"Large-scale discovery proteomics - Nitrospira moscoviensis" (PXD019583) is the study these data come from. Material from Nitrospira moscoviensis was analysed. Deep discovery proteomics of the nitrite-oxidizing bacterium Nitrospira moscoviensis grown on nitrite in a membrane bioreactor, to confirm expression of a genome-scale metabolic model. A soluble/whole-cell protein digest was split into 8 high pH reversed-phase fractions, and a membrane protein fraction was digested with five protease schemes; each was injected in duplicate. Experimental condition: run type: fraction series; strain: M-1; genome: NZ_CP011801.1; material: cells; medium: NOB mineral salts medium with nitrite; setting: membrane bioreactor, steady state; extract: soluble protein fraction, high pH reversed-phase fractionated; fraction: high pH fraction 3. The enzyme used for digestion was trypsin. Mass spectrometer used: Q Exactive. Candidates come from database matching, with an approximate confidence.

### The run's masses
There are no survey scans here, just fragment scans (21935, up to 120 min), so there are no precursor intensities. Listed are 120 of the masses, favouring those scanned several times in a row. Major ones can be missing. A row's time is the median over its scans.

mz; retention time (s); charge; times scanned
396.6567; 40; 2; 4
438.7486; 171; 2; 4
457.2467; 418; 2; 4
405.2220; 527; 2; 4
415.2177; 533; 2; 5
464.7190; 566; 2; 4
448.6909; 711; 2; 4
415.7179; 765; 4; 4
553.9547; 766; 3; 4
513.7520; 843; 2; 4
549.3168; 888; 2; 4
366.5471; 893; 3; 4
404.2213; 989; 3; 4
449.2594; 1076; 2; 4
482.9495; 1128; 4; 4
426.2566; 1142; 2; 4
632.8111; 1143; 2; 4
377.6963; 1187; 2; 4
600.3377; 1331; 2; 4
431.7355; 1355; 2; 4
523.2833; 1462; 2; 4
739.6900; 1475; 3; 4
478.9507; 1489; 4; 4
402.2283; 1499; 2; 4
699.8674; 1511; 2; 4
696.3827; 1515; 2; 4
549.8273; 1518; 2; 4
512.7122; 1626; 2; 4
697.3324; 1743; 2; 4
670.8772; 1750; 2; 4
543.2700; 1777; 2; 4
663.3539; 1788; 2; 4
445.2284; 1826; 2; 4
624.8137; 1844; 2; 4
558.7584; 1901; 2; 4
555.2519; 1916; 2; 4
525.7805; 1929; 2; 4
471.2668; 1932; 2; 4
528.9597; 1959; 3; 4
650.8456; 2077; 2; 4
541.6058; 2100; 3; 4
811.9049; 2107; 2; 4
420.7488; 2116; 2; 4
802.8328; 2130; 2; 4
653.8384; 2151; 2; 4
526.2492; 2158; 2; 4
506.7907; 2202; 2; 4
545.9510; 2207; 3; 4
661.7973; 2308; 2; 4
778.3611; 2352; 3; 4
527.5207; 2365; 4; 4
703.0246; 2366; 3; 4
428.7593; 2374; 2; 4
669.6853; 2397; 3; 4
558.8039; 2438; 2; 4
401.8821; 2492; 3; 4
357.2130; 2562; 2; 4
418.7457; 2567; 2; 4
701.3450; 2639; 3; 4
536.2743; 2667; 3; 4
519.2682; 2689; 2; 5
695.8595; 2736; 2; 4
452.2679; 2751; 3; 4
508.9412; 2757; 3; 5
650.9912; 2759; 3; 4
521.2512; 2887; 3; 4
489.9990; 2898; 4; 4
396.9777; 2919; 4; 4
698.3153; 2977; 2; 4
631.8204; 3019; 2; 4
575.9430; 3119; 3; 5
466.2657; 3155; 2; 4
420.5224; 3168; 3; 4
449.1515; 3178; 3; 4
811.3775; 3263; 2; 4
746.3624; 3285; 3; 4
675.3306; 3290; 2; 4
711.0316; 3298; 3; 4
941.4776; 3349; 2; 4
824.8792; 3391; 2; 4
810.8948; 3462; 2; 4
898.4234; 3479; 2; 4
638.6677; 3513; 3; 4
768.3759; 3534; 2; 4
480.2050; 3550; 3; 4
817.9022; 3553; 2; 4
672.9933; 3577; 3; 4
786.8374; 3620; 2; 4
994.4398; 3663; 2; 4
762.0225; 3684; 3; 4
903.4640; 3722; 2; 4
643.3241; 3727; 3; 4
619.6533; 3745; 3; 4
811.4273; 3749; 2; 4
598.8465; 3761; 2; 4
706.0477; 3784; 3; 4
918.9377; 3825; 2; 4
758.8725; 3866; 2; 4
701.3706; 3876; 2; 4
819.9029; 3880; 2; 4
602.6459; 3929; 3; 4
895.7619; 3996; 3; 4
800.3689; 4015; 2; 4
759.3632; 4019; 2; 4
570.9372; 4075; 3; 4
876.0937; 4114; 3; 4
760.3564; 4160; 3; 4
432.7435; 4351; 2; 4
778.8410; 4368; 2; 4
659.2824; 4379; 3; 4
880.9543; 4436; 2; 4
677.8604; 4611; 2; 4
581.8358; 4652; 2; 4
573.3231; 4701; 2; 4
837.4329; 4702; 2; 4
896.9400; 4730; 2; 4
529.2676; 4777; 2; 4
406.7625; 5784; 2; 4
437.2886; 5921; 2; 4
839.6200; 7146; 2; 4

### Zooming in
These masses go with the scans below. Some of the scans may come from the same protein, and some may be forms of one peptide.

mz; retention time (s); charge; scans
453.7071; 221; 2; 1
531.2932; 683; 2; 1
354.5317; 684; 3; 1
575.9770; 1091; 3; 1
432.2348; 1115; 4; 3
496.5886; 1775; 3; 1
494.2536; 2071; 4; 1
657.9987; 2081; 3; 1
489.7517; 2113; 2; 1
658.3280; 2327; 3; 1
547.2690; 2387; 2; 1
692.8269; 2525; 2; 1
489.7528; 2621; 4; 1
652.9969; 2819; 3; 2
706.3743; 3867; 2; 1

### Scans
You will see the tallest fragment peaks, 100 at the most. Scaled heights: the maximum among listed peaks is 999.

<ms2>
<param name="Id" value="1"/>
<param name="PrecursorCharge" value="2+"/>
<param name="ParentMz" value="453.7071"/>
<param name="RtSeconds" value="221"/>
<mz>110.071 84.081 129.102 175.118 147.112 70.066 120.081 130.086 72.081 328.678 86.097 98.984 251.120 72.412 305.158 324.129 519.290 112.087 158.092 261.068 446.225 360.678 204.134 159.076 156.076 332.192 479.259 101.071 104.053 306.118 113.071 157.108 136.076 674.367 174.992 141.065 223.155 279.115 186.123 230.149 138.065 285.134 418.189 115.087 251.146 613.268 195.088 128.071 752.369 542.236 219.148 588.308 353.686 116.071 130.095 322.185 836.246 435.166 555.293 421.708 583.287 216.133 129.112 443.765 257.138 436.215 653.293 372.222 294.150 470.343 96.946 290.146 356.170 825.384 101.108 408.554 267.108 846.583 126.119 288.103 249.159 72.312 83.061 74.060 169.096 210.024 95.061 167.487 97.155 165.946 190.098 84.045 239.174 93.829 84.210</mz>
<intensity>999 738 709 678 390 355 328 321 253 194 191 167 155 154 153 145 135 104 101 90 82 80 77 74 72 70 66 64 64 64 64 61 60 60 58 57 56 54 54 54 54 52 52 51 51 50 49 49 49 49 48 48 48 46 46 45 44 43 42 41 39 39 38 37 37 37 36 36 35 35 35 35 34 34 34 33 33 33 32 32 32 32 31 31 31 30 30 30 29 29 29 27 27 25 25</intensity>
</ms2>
What each peak is: imm E-H2O = 84.045, imm K-NH3 = 84.081, imm K = 101.108, imm M = 104.053, imm H = 110.071, imm F = 120.081, y1-H2O = 129.102, y1-NH3 = 130.086, y1 = 147.112, a2 = 159.076, y2-CH4SO = 230.149, internal FAA = 290.146, y2 = 294.150, b3-H2O = 306.118, b3 = 324.129, y6-CH4SO(2+) = 328.678, internal HFA = 356.170, y6(2+) = 360.678, y4-CH4SO = 372.222, prec-CH4SO(2+) = 421.708, y4 = 436.215, y5-CH4SO = 519.290, b5 = 542.236, y5 = 583.287, b6 = 613.268
Peptide matches: {"GEHFAAM(+15.99)K": "99%"}
Source protein: Adenosylhomocysteinase (ahcY, A0A0K2G8F8)

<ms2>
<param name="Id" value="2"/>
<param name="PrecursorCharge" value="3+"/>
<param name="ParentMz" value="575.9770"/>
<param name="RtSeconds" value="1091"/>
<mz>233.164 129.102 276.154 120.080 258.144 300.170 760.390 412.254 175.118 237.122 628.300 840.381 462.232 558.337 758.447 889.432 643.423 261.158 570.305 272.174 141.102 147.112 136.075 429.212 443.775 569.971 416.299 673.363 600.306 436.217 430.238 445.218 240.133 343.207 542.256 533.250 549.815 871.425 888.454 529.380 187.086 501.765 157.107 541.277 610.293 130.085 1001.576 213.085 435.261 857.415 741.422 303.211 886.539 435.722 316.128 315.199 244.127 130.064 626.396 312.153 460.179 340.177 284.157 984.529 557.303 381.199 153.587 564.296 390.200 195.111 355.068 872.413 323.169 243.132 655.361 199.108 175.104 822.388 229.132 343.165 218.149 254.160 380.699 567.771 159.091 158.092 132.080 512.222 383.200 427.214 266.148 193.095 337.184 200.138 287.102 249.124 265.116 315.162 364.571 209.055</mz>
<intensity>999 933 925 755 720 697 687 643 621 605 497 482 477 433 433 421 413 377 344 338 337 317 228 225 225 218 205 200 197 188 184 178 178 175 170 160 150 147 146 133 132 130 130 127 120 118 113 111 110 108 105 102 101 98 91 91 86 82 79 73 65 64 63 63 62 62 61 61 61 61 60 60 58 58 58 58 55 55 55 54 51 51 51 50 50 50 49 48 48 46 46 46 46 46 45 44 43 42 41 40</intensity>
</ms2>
What each peak is: y1-H2O = 157.107, y1-NH3 = 158.092, y1 = 175.118, y3-NH3(2+) = 200.138, b2 = 254.160, y2 = 303.211, b3 = 383.200, y3 = 416.299, y7-NH3(2+) = 435.261, y7(2+) = 443.775, y4 = 529.380, b10-H2O(2+) = 533.250, b5 = 541.277, b10(2+) = 542.256, y9(2+) = 549.815, prec-H2O(3+) = 569.971, prec-NH3(3+) = 570.305, a6 = 600.306, b6-H2O = 610.293, y5-NH3 = 626.396, b6 = 628.300, y5 = 643.423, y6-NH3 = 741.422, y6 = 758.447, b8 = 840.381, y7 = 886.539, y8-NH3 = 984.529, y8 = 1001.576
Peptide matches: {"RPETGSPDKDNLLKR": "99%"}
Source protein: Prokaryotic ubiquitin-like protein UBact (ubact, A0A0K2G9F6)

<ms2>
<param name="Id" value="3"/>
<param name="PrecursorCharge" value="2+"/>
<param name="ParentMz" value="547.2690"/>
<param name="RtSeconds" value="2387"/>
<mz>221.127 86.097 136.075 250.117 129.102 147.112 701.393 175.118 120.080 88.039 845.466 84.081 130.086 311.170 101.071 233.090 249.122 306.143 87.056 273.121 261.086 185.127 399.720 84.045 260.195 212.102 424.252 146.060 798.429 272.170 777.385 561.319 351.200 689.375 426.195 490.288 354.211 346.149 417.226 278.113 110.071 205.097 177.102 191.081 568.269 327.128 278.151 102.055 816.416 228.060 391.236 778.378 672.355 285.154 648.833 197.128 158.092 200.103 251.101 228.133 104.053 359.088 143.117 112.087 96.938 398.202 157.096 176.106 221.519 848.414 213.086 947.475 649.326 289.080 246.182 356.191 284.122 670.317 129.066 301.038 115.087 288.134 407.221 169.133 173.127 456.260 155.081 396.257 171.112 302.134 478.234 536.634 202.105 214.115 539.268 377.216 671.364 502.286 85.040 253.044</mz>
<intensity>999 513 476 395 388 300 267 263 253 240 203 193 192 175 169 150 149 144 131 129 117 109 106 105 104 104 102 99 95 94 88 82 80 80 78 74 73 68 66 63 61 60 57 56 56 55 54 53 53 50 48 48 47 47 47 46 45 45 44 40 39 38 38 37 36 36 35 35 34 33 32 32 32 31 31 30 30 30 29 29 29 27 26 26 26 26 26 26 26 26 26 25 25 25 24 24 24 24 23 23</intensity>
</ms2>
What each peak is: imm K-NH3 = 84.081, imm L/I = 86.097, a1 = 87.056, imm D = 88.039, imm M = 104.053, y1-H2O = 129.102, y1-NH3 = 130.086, imm Y = 136.075, y1 = 147.112, a2 = 250.117, b2-NH3 = 261.086, b2 = 278.113, y2 = 278.151, internal PNV = 311.170, internal DPN = 327.128, y6(2+) = 351.200, y3 = 391.236, y7-H2O(2+) = 399.720, internal PNVI = 424.252, internal DPNV = 426.195, y6 = 701.393, y7-H2O = 798.429, y7 = 816.416
Peptide matches: {"NYDPNVIMK": "98%"}
Source protein: Outer membrane lipoprotein BamD-like domain-containing protein (NITMOv2_0710, A0A0K2G847)
Likely interfering peptide: TFGVQATEIK, 2+, precursor 547.30. Ions: b2 = 249.122, y2 = 260.195, b3 = 306.143, y4 = 490.288, y5 = 561.319, y6 = 689.375, y8 = 845.466, b9 = 947.475

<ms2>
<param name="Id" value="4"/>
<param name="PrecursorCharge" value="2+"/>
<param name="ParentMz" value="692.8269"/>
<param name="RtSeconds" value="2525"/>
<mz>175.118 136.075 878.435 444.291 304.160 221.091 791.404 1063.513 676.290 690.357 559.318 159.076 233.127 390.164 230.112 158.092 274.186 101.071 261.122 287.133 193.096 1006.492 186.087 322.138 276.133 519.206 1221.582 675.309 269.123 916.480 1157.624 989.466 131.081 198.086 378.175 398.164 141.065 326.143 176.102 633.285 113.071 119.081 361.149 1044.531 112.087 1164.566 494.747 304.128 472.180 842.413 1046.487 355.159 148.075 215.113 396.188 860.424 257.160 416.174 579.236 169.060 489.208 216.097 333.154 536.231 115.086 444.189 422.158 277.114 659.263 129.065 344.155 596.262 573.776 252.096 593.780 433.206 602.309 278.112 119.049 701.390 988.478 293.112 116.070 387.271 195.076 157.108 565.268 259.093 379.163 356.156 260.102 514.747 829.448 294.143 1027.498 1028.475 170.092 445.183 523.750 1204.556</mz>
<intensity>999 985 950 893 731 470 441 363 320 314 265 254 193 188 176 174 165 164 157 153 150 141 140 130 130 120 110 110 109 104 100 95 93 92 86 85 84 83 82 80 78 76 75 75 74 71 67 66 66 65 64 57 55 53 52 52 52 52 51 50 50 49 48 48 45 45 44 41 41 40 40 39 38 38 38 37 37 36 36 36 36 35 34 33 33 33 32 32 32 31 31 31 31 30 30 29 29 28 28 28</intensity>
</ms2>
What each peak is: imm Q = 101.071, imm R-NH3 = 112.087, internal GT-CO = 131.081, imm Y = 136.075, internal GT-H2O = 141.065, y1-H2O = 157.108, y1-NH3 = 158.092, internal GT = 159.076, y1 = 175.118, internal GQ = 186.087, a2 = 193.096, internal QS-H2O = 198.086, internal QS = 216.097, b2 = 221.091, y2-NH3 = 257.160, internal TGQ-H2O = 269.123, y2 = 274.186, internal TGQ = 287.133, a3 = 294.143, b3-H2O = 304.128, b3 = 322.138, internal GTGQ = 344.155, b4-H2O = 361.149, b4 = 379.163, y3 = 387.271, y4 = 444.291, b5-H2O = 489.208, y9-H2O(2+) = 494.747, y10-NH3(2+) = 523.750, y5 = 559.318, y11-H2O(2+) = 573.776, y6 = 690.357, y7 = 791.404, y8-H2O = 860.424, y8 = 878.435, y9-H2O = 988.478, y9-NH3 = 989.466, y9 = 1006.492, y10-NH3 = 1046.487, y10 = 1063.513, y11 = 1164.566, y12-NH3 = 1204.556, y12 = 1221.582
Peptide matches: {"YGTGQSTMDGIVR": "99%"}
Source protein: Adenosylhomocysteinase (ahcY, A0A0K2G8F8)

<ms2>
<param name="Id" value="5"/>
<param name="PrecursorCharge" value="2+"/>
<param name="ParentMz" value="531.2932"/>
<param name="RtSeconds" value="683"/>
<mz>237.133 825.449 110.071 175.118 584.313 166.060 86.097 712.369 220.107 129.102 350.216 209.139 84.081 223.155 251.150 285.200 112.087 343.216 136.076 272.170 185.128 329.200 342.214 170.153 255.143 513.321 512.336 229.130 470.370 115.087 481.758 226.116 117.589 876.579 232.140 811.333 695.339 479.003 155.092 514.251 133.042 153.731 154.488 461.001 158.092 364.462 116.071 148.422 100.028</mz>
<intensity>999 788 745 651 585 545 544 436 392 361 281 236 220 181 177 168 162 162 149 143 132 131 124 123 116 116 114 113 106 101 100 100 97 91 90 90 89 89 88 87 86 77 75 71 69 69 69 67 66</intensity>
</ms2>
What each peak is: imm L/I = 86.097, imm H = 110.071, imm R-NH3 = 112.087, y1-NH3 = 158.092, y1 = 175.118, a2 = 209.139, internal HL-CO = 223.155, internal QP = 226.116, b2 = 237.133, internal HL = 251.150, y2-NH3 = 255.143, y2 = 272.170, b3 = 350.216, y8(2+) = 481.758, y5 = 584.313, y6-NH3 = 695.339, y6 = 712.369, y7 = 825.449
Peptide matches: {"VHLQPSQPR": "99%"}
Source protein: Transcriptional regulator, NifA subfamily, Fis Family (NITMOv2_4144, A0A0K2GHW8)

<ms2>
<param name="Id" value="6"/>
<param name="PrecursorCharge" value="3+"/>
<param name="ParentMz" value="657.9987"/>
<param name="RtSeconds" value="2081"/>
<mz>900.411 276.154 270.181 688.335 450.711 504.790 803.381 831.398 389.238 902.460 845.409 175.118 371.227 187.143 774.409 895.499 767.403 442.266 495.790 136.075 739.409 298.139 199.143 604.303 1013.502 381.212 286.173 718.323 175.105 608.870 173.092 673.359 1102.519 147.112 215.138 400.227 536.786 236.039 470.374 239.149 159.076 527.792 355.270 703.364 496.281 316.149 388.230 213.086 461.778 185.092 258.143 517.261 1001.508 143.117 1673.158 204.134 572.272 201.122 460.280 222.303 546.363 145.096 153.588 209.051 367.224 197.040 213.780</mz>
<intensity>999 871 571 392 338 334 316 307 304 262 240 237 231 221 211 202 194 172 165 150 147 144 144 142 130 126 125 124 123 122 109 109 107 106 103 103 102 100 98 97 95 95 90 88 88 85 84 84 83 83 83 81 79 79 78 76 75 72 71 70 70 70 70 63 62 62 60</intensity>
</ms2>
What each peak is: y1 = 175.118, b2-NH3 = 239.149, internal IKL = 355.270, y3 = 388.230, y8(2+) = 450.711, b9-H2O(2+) = 527.792, b9(2+) = 536.786, y6 = 688.335, b6 = 718.323, b7-CH4SO = 767.403, b7 = 831.398, b8-CH4SO = 895.499, y8 = 900.411, y9 = 1013.502
Peptide matches: {"VREEM(+15.99)GIKLPDNGENVR": "90%"}
Source protein: 2-oxoglutarate:ferredoxin oxidoreductase delta subunit (forD, A0A0K2G932)

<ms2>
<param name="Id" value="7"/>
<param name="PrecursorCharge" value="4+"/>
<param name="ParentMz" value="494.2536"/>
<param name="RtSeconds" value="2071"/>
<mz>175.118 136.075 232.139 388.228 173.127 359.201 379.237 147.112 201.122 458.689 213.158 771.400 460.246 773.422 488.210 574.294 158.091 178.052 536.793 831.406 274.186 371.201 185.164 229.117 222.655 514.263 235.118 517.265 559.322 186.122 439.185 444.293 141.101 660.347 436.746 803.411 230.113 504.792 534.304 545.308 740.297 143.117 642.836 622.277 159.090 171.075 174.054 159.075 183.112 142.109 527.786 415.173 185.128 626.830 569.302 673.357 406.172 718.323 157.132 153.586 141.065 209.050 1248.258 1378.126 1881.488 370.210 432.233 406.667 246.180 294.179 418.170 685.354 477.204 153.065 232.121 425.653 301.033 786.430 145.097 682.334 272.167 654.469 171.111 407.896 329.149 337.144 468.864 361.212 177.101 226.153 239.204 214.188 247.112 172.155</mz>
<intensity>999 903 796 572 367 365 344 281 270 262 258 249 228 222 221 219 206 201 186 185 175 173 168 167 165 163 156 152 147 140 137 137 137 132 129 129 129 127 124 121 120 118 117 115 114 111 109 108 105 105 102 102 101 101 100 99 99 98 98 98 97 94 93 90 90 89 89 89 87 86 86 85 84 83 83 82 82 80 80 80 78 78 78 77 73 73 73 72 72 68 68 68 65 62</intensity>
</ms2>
What each peak is: y1-NH3 = 158.091, y1 = 175.118, y2 = 274.186, y3-NH3 = 371.201, y3 = 388.228, b4 = 514.263, y4 = 517.265, b9-H2O(2+) = 527.786, b9(2+) = 536.793, y5 = 574.294, b11(2+) = 642.836, b6 = 718.323, a7 = 803.411, b7 = 831.406
Peptide matches: {"VREEM(+15.99)GIKLPDNGENVR with an M+2 precursor": "98%"}
Source protein: 2-oxoglutarate:ferredoxin oxidoreductase delta subunit (forD, A0A0K2G932)

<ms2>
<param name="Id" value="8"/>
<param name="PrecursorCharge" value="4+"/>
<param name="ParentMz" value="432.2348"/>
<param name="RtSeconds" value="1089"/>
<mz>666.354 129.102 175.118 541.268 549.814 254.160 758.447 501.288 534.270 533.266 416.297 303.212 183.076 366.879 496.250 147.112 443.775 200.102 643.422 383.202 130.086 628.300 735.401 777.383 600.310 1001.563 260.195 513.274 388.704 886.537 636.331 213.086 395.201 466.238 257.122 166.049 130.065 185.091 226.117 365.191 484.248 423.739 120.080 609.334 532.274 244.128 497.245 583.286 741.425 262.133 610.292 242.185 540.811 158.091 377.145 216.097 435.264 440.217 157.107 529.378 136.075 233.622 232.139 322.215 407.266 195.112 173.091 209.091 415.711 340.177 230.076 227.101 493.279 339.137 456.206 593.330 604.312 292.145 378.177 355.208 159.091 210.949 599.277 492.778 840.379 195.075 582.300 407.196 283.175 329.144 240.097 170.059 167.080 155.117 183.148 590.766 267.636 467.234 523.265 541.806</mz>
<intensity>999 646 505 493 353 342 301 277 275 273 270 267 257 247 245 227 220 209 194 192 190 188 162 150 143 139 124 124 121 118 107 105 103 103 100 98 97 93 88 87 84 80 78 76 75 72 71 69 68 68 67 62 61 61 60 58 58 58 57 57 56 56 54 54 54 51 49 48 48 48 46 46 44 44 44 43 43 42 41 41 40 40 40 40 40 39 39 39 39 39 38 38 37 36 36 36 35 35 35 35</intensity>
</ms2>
The same neutral mass as scan 2, at another charge and at about the same time. Recurring here: that scan's y3, y4, y5, y6, y7, y7(2+), y8 and y9(2+).
What each peak is: y1-H2O = 157.107, y1-NH3 = 158.091, internal SP-H2O = 167.080, y1 = 175.118, internal SP = 185.091, internal PE-H2O = 209.091, internal PD = 213.086, internal PE = 227.101, internal DN = 230.076, b4-H2O(2+) = 233.622, internal LK = 242.185, internal DK = 244.128, b2 = 254.160, b5-H2O(2+) = 262.133, y2 = 303.212, y5(2+) = 322.215, a3 = 355.208, b3-H2O = 365.191, y9(3+) = 366.879, b3 = 383.202, y3 = 416.297, y7-NH3(2+) = 435.264, y7(2+) = 443.775, internal PDKD = 456.206, b4-H2O = 466.238, b4 = 484.248, y8-NH3(2+) = 492.778, y8-NH3(2+) 13C = 493.279, y8(2+) = 501.288, a5 = 513.274, b5-H2O = 523.265, y4 = 529.378, y9-H2O(2+) = 540.811, b5 = 541.268, y9(2+) = 549.814, b11-NH3(2+) = 590.766, y10(2+) = 593.330, b11(2+) = 599.277, a6 = 600.310, b6-H2O = 610.292, b6 = 628.300, y5 = 643.422, y6-NH3 = 741.425, y6 = 758.447, b8 = 840.379, y7 = 886.537, y8 = 1001.563
Peptide matches: {"RPETGSPDKDNLLKR": "99%"}
Source protein: Prokaryotic ubiquitin-like protein UBact (ubact, A0A0K2G9F6)
Likely interfering peptide: AQGLTYGR, 2+, precursor 433.23. Ions: b2 = 200.102, y2 = 232.139, b3 = 257.122, y3 = 395.201, y4 = 496.250, y5 = 609.334, y6 = 666.354

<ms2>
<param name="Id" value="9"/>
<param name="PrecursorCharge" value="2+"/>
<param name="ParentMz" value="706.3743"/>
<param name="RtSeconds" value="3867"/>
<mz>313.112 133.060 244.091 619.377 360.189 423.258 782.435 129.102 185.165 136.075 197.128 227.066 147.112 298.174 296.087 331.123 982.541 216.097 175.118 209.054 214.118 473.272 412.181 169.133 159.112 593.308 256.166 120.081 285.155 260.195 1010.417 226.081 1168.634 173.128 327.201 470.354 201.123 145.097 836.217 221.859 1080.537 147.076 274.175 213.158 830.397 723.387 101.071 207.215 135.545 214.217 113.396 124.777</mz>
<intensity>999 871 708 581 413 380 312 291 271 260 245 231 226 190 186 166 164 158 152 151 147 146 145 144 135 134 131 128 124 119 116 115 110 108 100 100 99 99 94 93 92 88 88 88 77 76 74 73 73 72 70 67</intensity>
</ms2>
What each peak is: imm Q = 101.071, y1-H2O = 129.102, imm Y = 136.075, y1 = 147.112, internal PV-CO = 169.133, internal VT-CO = 173.128, internal PV = 197.128, internal VT = 201.123, a2 = 216.097, b2-H2O = 226.081, b2-NH3 = 227.066, b2 = 244.091, y2 = 260.195, b3-H2O = 313.112, b3 = 331.123, internal VYP = 360.189, b4-H2O = 412.181, y3 = 423.258, internal PVYL = 473.272, y5 = 619.377, y6 = 782.435
Peptide matches: {"DQSVTVYPVYLK": "99%"}
Source protein: Putative ABC transporter, permease component (NITMOv2_0969, A0A0K2G8X3)

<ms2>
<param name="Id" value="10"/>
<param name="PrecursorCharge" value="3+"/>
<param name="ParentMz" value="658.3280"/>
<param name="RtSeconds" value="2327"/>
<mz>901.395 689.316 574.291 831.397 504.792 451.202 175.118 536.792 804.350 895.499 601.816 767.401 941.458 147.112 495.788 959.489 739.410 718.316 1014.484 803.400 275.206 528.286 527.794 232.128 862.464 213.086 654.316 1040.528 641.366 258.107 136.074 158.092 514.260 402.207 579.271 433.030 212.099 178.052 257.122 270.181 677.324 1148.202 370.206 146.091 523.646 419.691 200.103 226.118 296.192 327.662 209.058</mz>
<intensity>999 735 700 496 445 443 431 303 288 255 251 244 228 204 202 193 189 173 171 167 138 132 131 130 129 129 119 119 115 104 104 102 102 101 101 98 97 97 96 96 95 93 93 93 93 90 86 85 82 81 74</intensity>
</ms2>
Relative to scan 6, this peptide measures about 0.99 Da heavier. Shared peaks include scan 6's b6, b7, b9(2+) and y1. Moved by the same mass, divided by the ion's charge: that scan's y6 to 689.316, y8 to 901.395, y8(2+) to 451.202, y9 to 1014.484.
What each peak is: y1-NH3 = 158.092, y1 = 175.118, internal PD = 213.086, y8(2+) = 451.202, b4 = 514.260, b9(2+) = 536.792, y5 = 574.291, b6-CH4SO = 654.316, y6 = 689.316, b6 = 718.316, b7-CH4SO = 767.401, a7 = 803.400, y7 = 804.350, b7 = 831.397, b8-CH4SO = 895.499, y8 = 901.395, b8 = 959.489, y9 = 1014.484
Peptide matches: {"VREEM(+15.99)GIKLPDN(+0.98)GENVR": "99%"}
Source protein: 2-oxoglutarate:ferredoxin oxidoreductase delta subunit (forD, A0A0K2G932)

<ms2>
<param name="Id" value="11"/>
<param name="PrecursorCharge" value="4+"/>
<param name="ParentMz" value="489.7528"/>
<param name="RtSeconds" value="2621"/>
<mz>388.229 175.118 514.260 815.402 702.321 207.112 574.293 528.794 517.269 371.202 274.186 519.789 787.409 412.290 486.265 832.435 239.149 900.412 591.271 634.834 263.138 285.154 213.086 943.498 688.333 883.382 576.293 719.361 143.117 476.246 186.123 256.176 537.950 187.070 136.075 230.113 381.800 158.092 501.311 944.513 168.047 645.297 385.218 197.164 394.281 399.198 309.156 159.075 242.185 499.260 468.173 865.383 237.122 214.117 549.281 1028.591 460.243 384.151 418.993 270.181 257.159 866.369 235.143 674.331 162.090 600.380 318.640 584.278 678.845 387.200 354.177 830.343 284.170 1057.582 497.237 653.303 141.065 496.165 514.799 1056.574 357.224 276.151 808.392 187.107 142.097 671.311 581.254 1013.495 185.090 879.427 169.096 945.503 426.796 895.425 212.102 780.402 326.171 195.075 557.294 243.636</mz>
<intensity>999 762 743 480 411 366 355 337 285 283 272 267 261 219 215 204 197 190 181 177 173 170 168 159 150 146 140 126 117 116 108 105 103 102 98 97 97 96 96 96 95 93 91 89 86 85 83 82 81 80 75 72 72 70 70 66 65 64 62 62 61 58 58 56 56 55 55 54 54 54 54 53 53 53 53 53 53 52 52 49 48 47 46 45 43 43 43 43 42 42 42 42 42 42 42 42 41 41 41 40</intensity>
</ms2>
Against scan 6, this peptide measures about 15.99 Da lighter. Recurring here: that scan's y1, y3, y6, y8 and y9. Shifted by that mass, divided by the ion's charge: scan 6's b6 to 702.321, b7 to 815.402, b9(2+) to 528.794.
What each peak is: y1-NH3 = 158.092, internal GE-CO = 159.075, y1 = 175.118, internal PD-CO = 185.090, internal NV-CO = 186.123, internal GE = 187.070, internal PD = 213.086, internal NV = 214.117, b2-NH3 = 239.149, internal IK = 242.185, b2 = 256.176, y2-NH3 = 257.159, y2 = 274.186, internal LPD = 326.171, a3 = 357.224, y3-NH3 = 371.202, internal PDNG = 384.151, b3 = 385.218, y3 = 388.229, b7-H2O(2+) = 399.198, internal GIKL = 412.290, a4 = 486.265, b4-NH3 = 497.237, y4-H2O = 499.260, b4 = 514.260, y4 = 517.269, b9-H2O(2+) = 519.789, b9(2+) = 528.794, y5 = 574.293, b11(2+) = 634.834, b5 = 645.297, y6-NH3 = 671.311, y6 = 688.333, b6 = 702.321, a7 = 787.409, b7 = 815.402, y8-NH3 = 883.382, y8 = 900.412, b8 = 943.498, y9 = 1013.495, a9 = 1028.591, b9 = 1056.574, b9 13C = 1057.582
Peptide matches: {"VREEMGIKLPDNGENVR": "99%"}
Source protein: 2-oxoglutarate:ferredoxin oxidoreductase delta subunit (forD, A0A0K2G932)

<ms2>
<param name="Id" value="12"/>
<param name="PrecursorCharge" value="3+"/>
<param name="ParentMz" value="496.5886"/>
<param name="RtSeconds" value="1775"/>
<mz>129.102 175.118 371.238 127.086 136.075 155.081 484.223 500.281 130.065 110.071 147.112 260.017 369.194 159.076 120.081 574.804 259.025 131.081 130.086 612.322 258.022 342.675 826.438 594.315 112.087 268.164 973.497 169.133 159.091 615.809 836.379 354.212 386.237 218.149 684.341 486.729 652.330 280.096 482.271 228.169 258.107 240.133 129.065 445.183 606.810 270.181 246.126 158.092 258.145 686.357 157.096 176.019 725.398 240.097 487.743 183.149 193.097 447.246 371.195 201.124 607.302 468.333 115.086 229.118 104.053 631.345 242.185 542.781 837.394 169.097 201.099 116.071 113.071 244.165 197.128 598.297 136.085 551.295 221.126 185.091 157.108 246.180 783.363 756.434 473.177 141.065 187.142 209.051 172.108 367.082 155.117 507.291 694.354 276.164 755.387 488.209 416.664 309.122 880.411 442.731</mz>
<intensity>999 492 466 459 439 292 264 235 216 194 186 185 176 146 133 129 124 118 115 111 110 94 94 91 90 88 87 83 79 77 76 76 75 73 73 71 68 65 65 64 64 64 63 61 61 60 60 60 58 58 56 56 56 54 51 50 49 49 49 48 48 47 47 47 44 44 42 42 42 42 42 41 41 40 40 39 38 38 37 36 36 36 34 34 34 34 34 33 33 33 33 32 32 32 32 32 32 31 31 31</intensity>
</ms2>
What each peak is: imm H = 110.071, imm R-NH3 = 112.087, imm F = 120.081, a2 = 131.081, b2-H2O = 141.065, y1-H2O = 157.108, y1-NH3 = 158.092, b2 = 159.076, y1 = 175.118, b3-H2O = 240.133, b3 = 258.145, y3 = 369.194, y4 = 484.223, y9-NH3(2+) = 542.781, y9(2+) = 551.295, y10-H2O(2+) = 606.810, y10-NH3(2+) = 607.302, y5 = 612.322, y10(2+) = 615.809, y6 = 725.398, y7 = 826.438
Peptide matches: {"TGVEQFTLKN(+0.98)GHR": "99%"}
Source protein: Adenosylhomocysteinase (ahcY, A0A0K2G8F8)

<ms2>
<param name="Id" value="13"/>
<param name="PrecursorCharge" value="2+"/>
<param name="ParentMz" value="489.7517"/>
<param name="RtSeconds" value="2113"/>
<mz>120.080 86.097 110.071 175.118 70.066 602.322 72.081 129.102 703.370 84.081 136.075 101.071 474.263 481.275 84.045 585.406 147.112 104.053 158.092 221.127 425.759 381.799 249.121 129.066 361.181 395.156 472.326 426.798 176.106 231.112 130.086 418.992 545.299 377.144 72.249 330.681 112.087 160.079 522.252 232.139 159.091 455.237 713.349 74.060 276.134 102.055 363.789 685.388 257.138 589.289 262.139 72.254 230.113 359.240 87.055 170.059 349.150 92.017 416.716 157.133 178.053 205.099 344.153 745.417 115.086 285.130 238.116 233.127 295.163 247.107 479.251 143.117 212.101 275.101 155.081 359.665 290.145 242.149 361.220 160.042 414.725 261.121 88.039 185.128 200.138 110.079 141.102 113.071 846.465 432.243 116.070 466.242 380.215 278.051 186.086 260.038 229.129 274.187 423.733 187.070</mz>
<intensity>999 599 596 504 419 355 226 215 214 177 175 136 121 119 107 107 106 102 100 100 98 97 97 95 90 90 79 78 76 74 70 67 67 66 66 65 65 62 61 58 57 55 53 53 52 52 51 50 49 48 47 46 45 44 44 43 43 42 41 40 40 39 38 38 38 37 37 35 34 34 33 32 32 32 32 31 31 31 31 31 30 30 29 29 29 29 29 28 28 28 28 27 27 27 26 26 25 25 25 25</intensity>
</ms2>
What each peak is: imm T = 74.060, imm L/I = 86.097, imm D = 88.039, a2 = 101.071, imm R-NH3 = 112.087, imm F = 120.080, b2 = 129.066, y1-NH3 = 158.092, y1 = 175.118, internal TGA-H2O = 212.101, internal TGA = 230.113, internal GAL = 242.149, b3 = 276.134, y2 = 290.145, y3-NH3 = 344.153, y3 = 361.181, y8-H2O(2+) = 416.716, y4 = 474.263, y5 = 545.299, y6 = 602.322, y7 = 703.370
Peptide matches: {"GAFTGALADR": "99%"}
Source protein: Transcriptional regulator, NifA subfamily, Fis Family (NITMOv2_4144, A0A0K2GHW8)

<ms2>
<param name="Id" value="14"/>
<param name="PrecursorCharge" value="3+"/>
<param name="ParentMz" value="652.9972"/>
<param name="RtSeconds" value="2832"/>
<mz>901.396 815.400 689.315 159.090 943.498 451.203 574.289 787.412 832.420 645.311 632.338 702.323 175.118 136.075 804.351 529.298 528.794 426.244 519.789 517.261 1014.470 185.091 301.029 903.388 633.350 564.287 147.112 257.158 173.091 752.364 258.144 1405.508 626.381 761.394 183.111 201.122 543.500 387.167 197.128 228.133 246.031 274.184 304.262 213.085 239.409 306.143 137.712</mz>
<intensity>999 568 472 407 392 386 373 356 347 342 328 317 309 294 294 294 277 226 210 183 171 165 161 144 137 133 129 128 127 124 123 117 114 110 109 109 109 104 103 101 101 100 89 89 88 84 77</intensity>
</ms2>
Relative to scan 11, the neutral mass is about 0.99 Da heavier. Shared peaks include that scan's b6, b7, b8, b9(2+), y1, y2, y4 and y5. Shifted by that mass: scan 11's y6 to 689.315, y8 to 901.396, y9 to 1014.470.
What each peak is: y1 = 175.118, internal PD-CO = 185.091, internal PD = 213.085, y2-NH3 = 257.158, y2 = 274.184, y8(2+) = 451.203, y4 = 517.261, b9-H2O(2+) = 519.789, b9(2+) = 528.794, b9(2+) 13C = 529.298, y5 = 574.289, b5 = 645.311, y6 = 689.315, b6 = 702.323, a7 = 787.412, y7 = 804.351, b7 = 815.400, y8 = 901.396, b8 = 943.498, y9 = 1014.470
Peptide matches: {"VREEMGIKLPDN(+0.98)GENVR": "98%"}
Source protein: 2-oxoglutarate:ferredoxin oxidoreductase delta subunit (forD, A0A0K2G932)

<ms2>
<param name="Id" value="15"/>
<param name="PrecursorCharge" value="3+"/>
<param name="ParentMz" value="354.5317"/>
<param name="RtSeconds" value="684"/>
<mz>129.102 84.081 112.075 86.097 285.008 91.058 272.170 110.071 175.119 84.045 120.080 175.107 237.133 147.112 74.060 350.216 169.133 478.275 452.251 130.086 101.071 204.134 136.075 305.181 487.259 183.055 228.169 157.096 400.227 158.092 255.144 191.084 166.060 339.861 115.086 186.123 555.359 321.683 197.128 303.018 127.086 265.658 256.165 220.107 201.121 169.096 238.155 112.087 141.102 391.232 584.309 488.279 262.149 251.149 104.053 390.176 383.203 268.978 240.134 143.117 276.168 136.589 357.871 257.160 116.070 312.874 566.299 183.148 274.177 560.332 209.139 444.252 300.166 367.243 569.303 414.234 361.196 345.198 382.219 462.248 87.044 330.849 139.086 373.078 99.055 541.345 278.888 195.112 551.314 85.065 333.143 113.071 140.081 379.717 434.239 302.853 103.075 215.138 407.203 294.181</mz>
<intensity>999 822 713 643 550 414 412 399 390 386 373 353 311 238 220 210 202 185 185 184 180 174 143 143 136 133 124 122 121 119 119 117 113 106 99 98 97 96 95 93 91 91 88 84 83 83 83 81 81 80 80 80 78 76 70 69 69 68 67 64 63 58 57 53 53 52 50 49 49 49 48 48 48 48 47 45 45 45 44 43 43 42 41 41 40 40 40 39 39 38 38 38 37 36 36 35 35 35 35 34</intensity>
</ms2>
Same neutral mass as scan 5, in a different charge state and at about the same time. The peaks in common include that scan's b2, b3, y1, y2 and y5.
What each peak is: imm Q-NH3 = 84.045, imm L/I = 86.097, imm Q = 101.071, imm H = 110.071, imm R-NH3 = 112.087, y2(2+) = 136.589, y1-NH3 = 158.092, y1 = 175.119, a2 = 209.139, b2 = 237.133, y2-NH3 = 255.144, y2 = 272.170, b3 = 350.216, y3-H2O = 382.219, y3-NH3 = 383.203, y3 = 400.227, b4 = 478.275, y4 = 487.259, y5-H2O = 566.299, y5 = 584.309
Peptide matches: {"VHLQPSQPR": "99%"}
Source protein: Transcriptional regulator, NifA subfamily, Fis Family (NITMOv2_4144, A0A0K2GHW8)

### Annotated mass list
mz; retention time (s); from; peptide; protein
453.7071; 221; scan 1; GEHFAAM(+15.99)K; ahcY
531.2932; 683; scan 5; VHLQPSQPR; Transcriptional regulator, NifA subfamily, Fis Family (A0A0K2GHW8)
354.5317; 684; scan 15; VHLQPSQPR; Transcriptional regulator, NifA subfamily, Fis Family (A0A0K2GHW8)
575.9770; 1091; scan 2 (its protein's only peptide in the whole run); RPETGSPDKDNLLKR; ubact (rests on one peptide)
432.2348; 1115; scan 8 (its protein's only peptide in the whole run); RPETGSPDKDNLLKR; ubact (rests on one peptide)
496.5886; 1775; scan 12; TGVEQFTLKN(+0.98)GHR; ahcY
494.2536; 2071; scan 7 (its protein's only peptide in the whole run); VREEM(+15.99)GIKLPDNGENVR with an M+2 precursor; forD (rests on one peptide)
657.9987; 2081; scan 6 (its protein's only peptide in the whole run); VREEM(+15.99)GIKLPDNGENVR; forD (rests on one peptide)
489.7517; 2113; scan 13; GAFTGALADR; Transcriptional regulator, NifA subfamily, Fis Family (A0A0K2GHW8)
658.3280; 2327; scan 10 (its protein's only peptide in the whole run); VREEM(+15.99)GIKLPDN(+0.98)GENVR; forD (rests on one peptide)
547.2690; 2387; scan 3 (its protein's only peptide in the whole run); NYDPNVIMK; Outer membrane lipoprotein BamD-like domain-containing protein (A0A0K2G847) (rests on one peptide)
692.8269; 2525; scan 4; YGTGQSTMDGIVR; ahcY
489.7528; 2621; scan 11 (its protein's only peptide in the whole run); VREEMGIKLPDNGENVR; forD (rests on one peptide)
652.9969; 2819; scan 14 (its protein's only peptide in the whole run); VREEMGIKLPDN(+0.98)GENVR; forD (rests on one peptide)
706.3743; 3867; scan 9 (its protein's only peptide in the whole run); DQSVTVYPVYLK; Putative ABC transporter, permease component (A0A0K2G8X3) (rests on one peptide)

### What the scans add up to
- Scans 1, 4 and 12: 3 peptides of Adenosylhomocysteinase (ahcY, A0A0K2G8F8). These scans cover residues 187-199, 278-285 and 317-329 of its 418 residues.
- Scans 5, 13 and 15: 2 peptides of Transcriptional regulator, NifA subfamily, Fis Family (NITMOv2_4144, A0A0K2GHW8). These scans cover residues 288-297 and 451-459 of its 531 residues.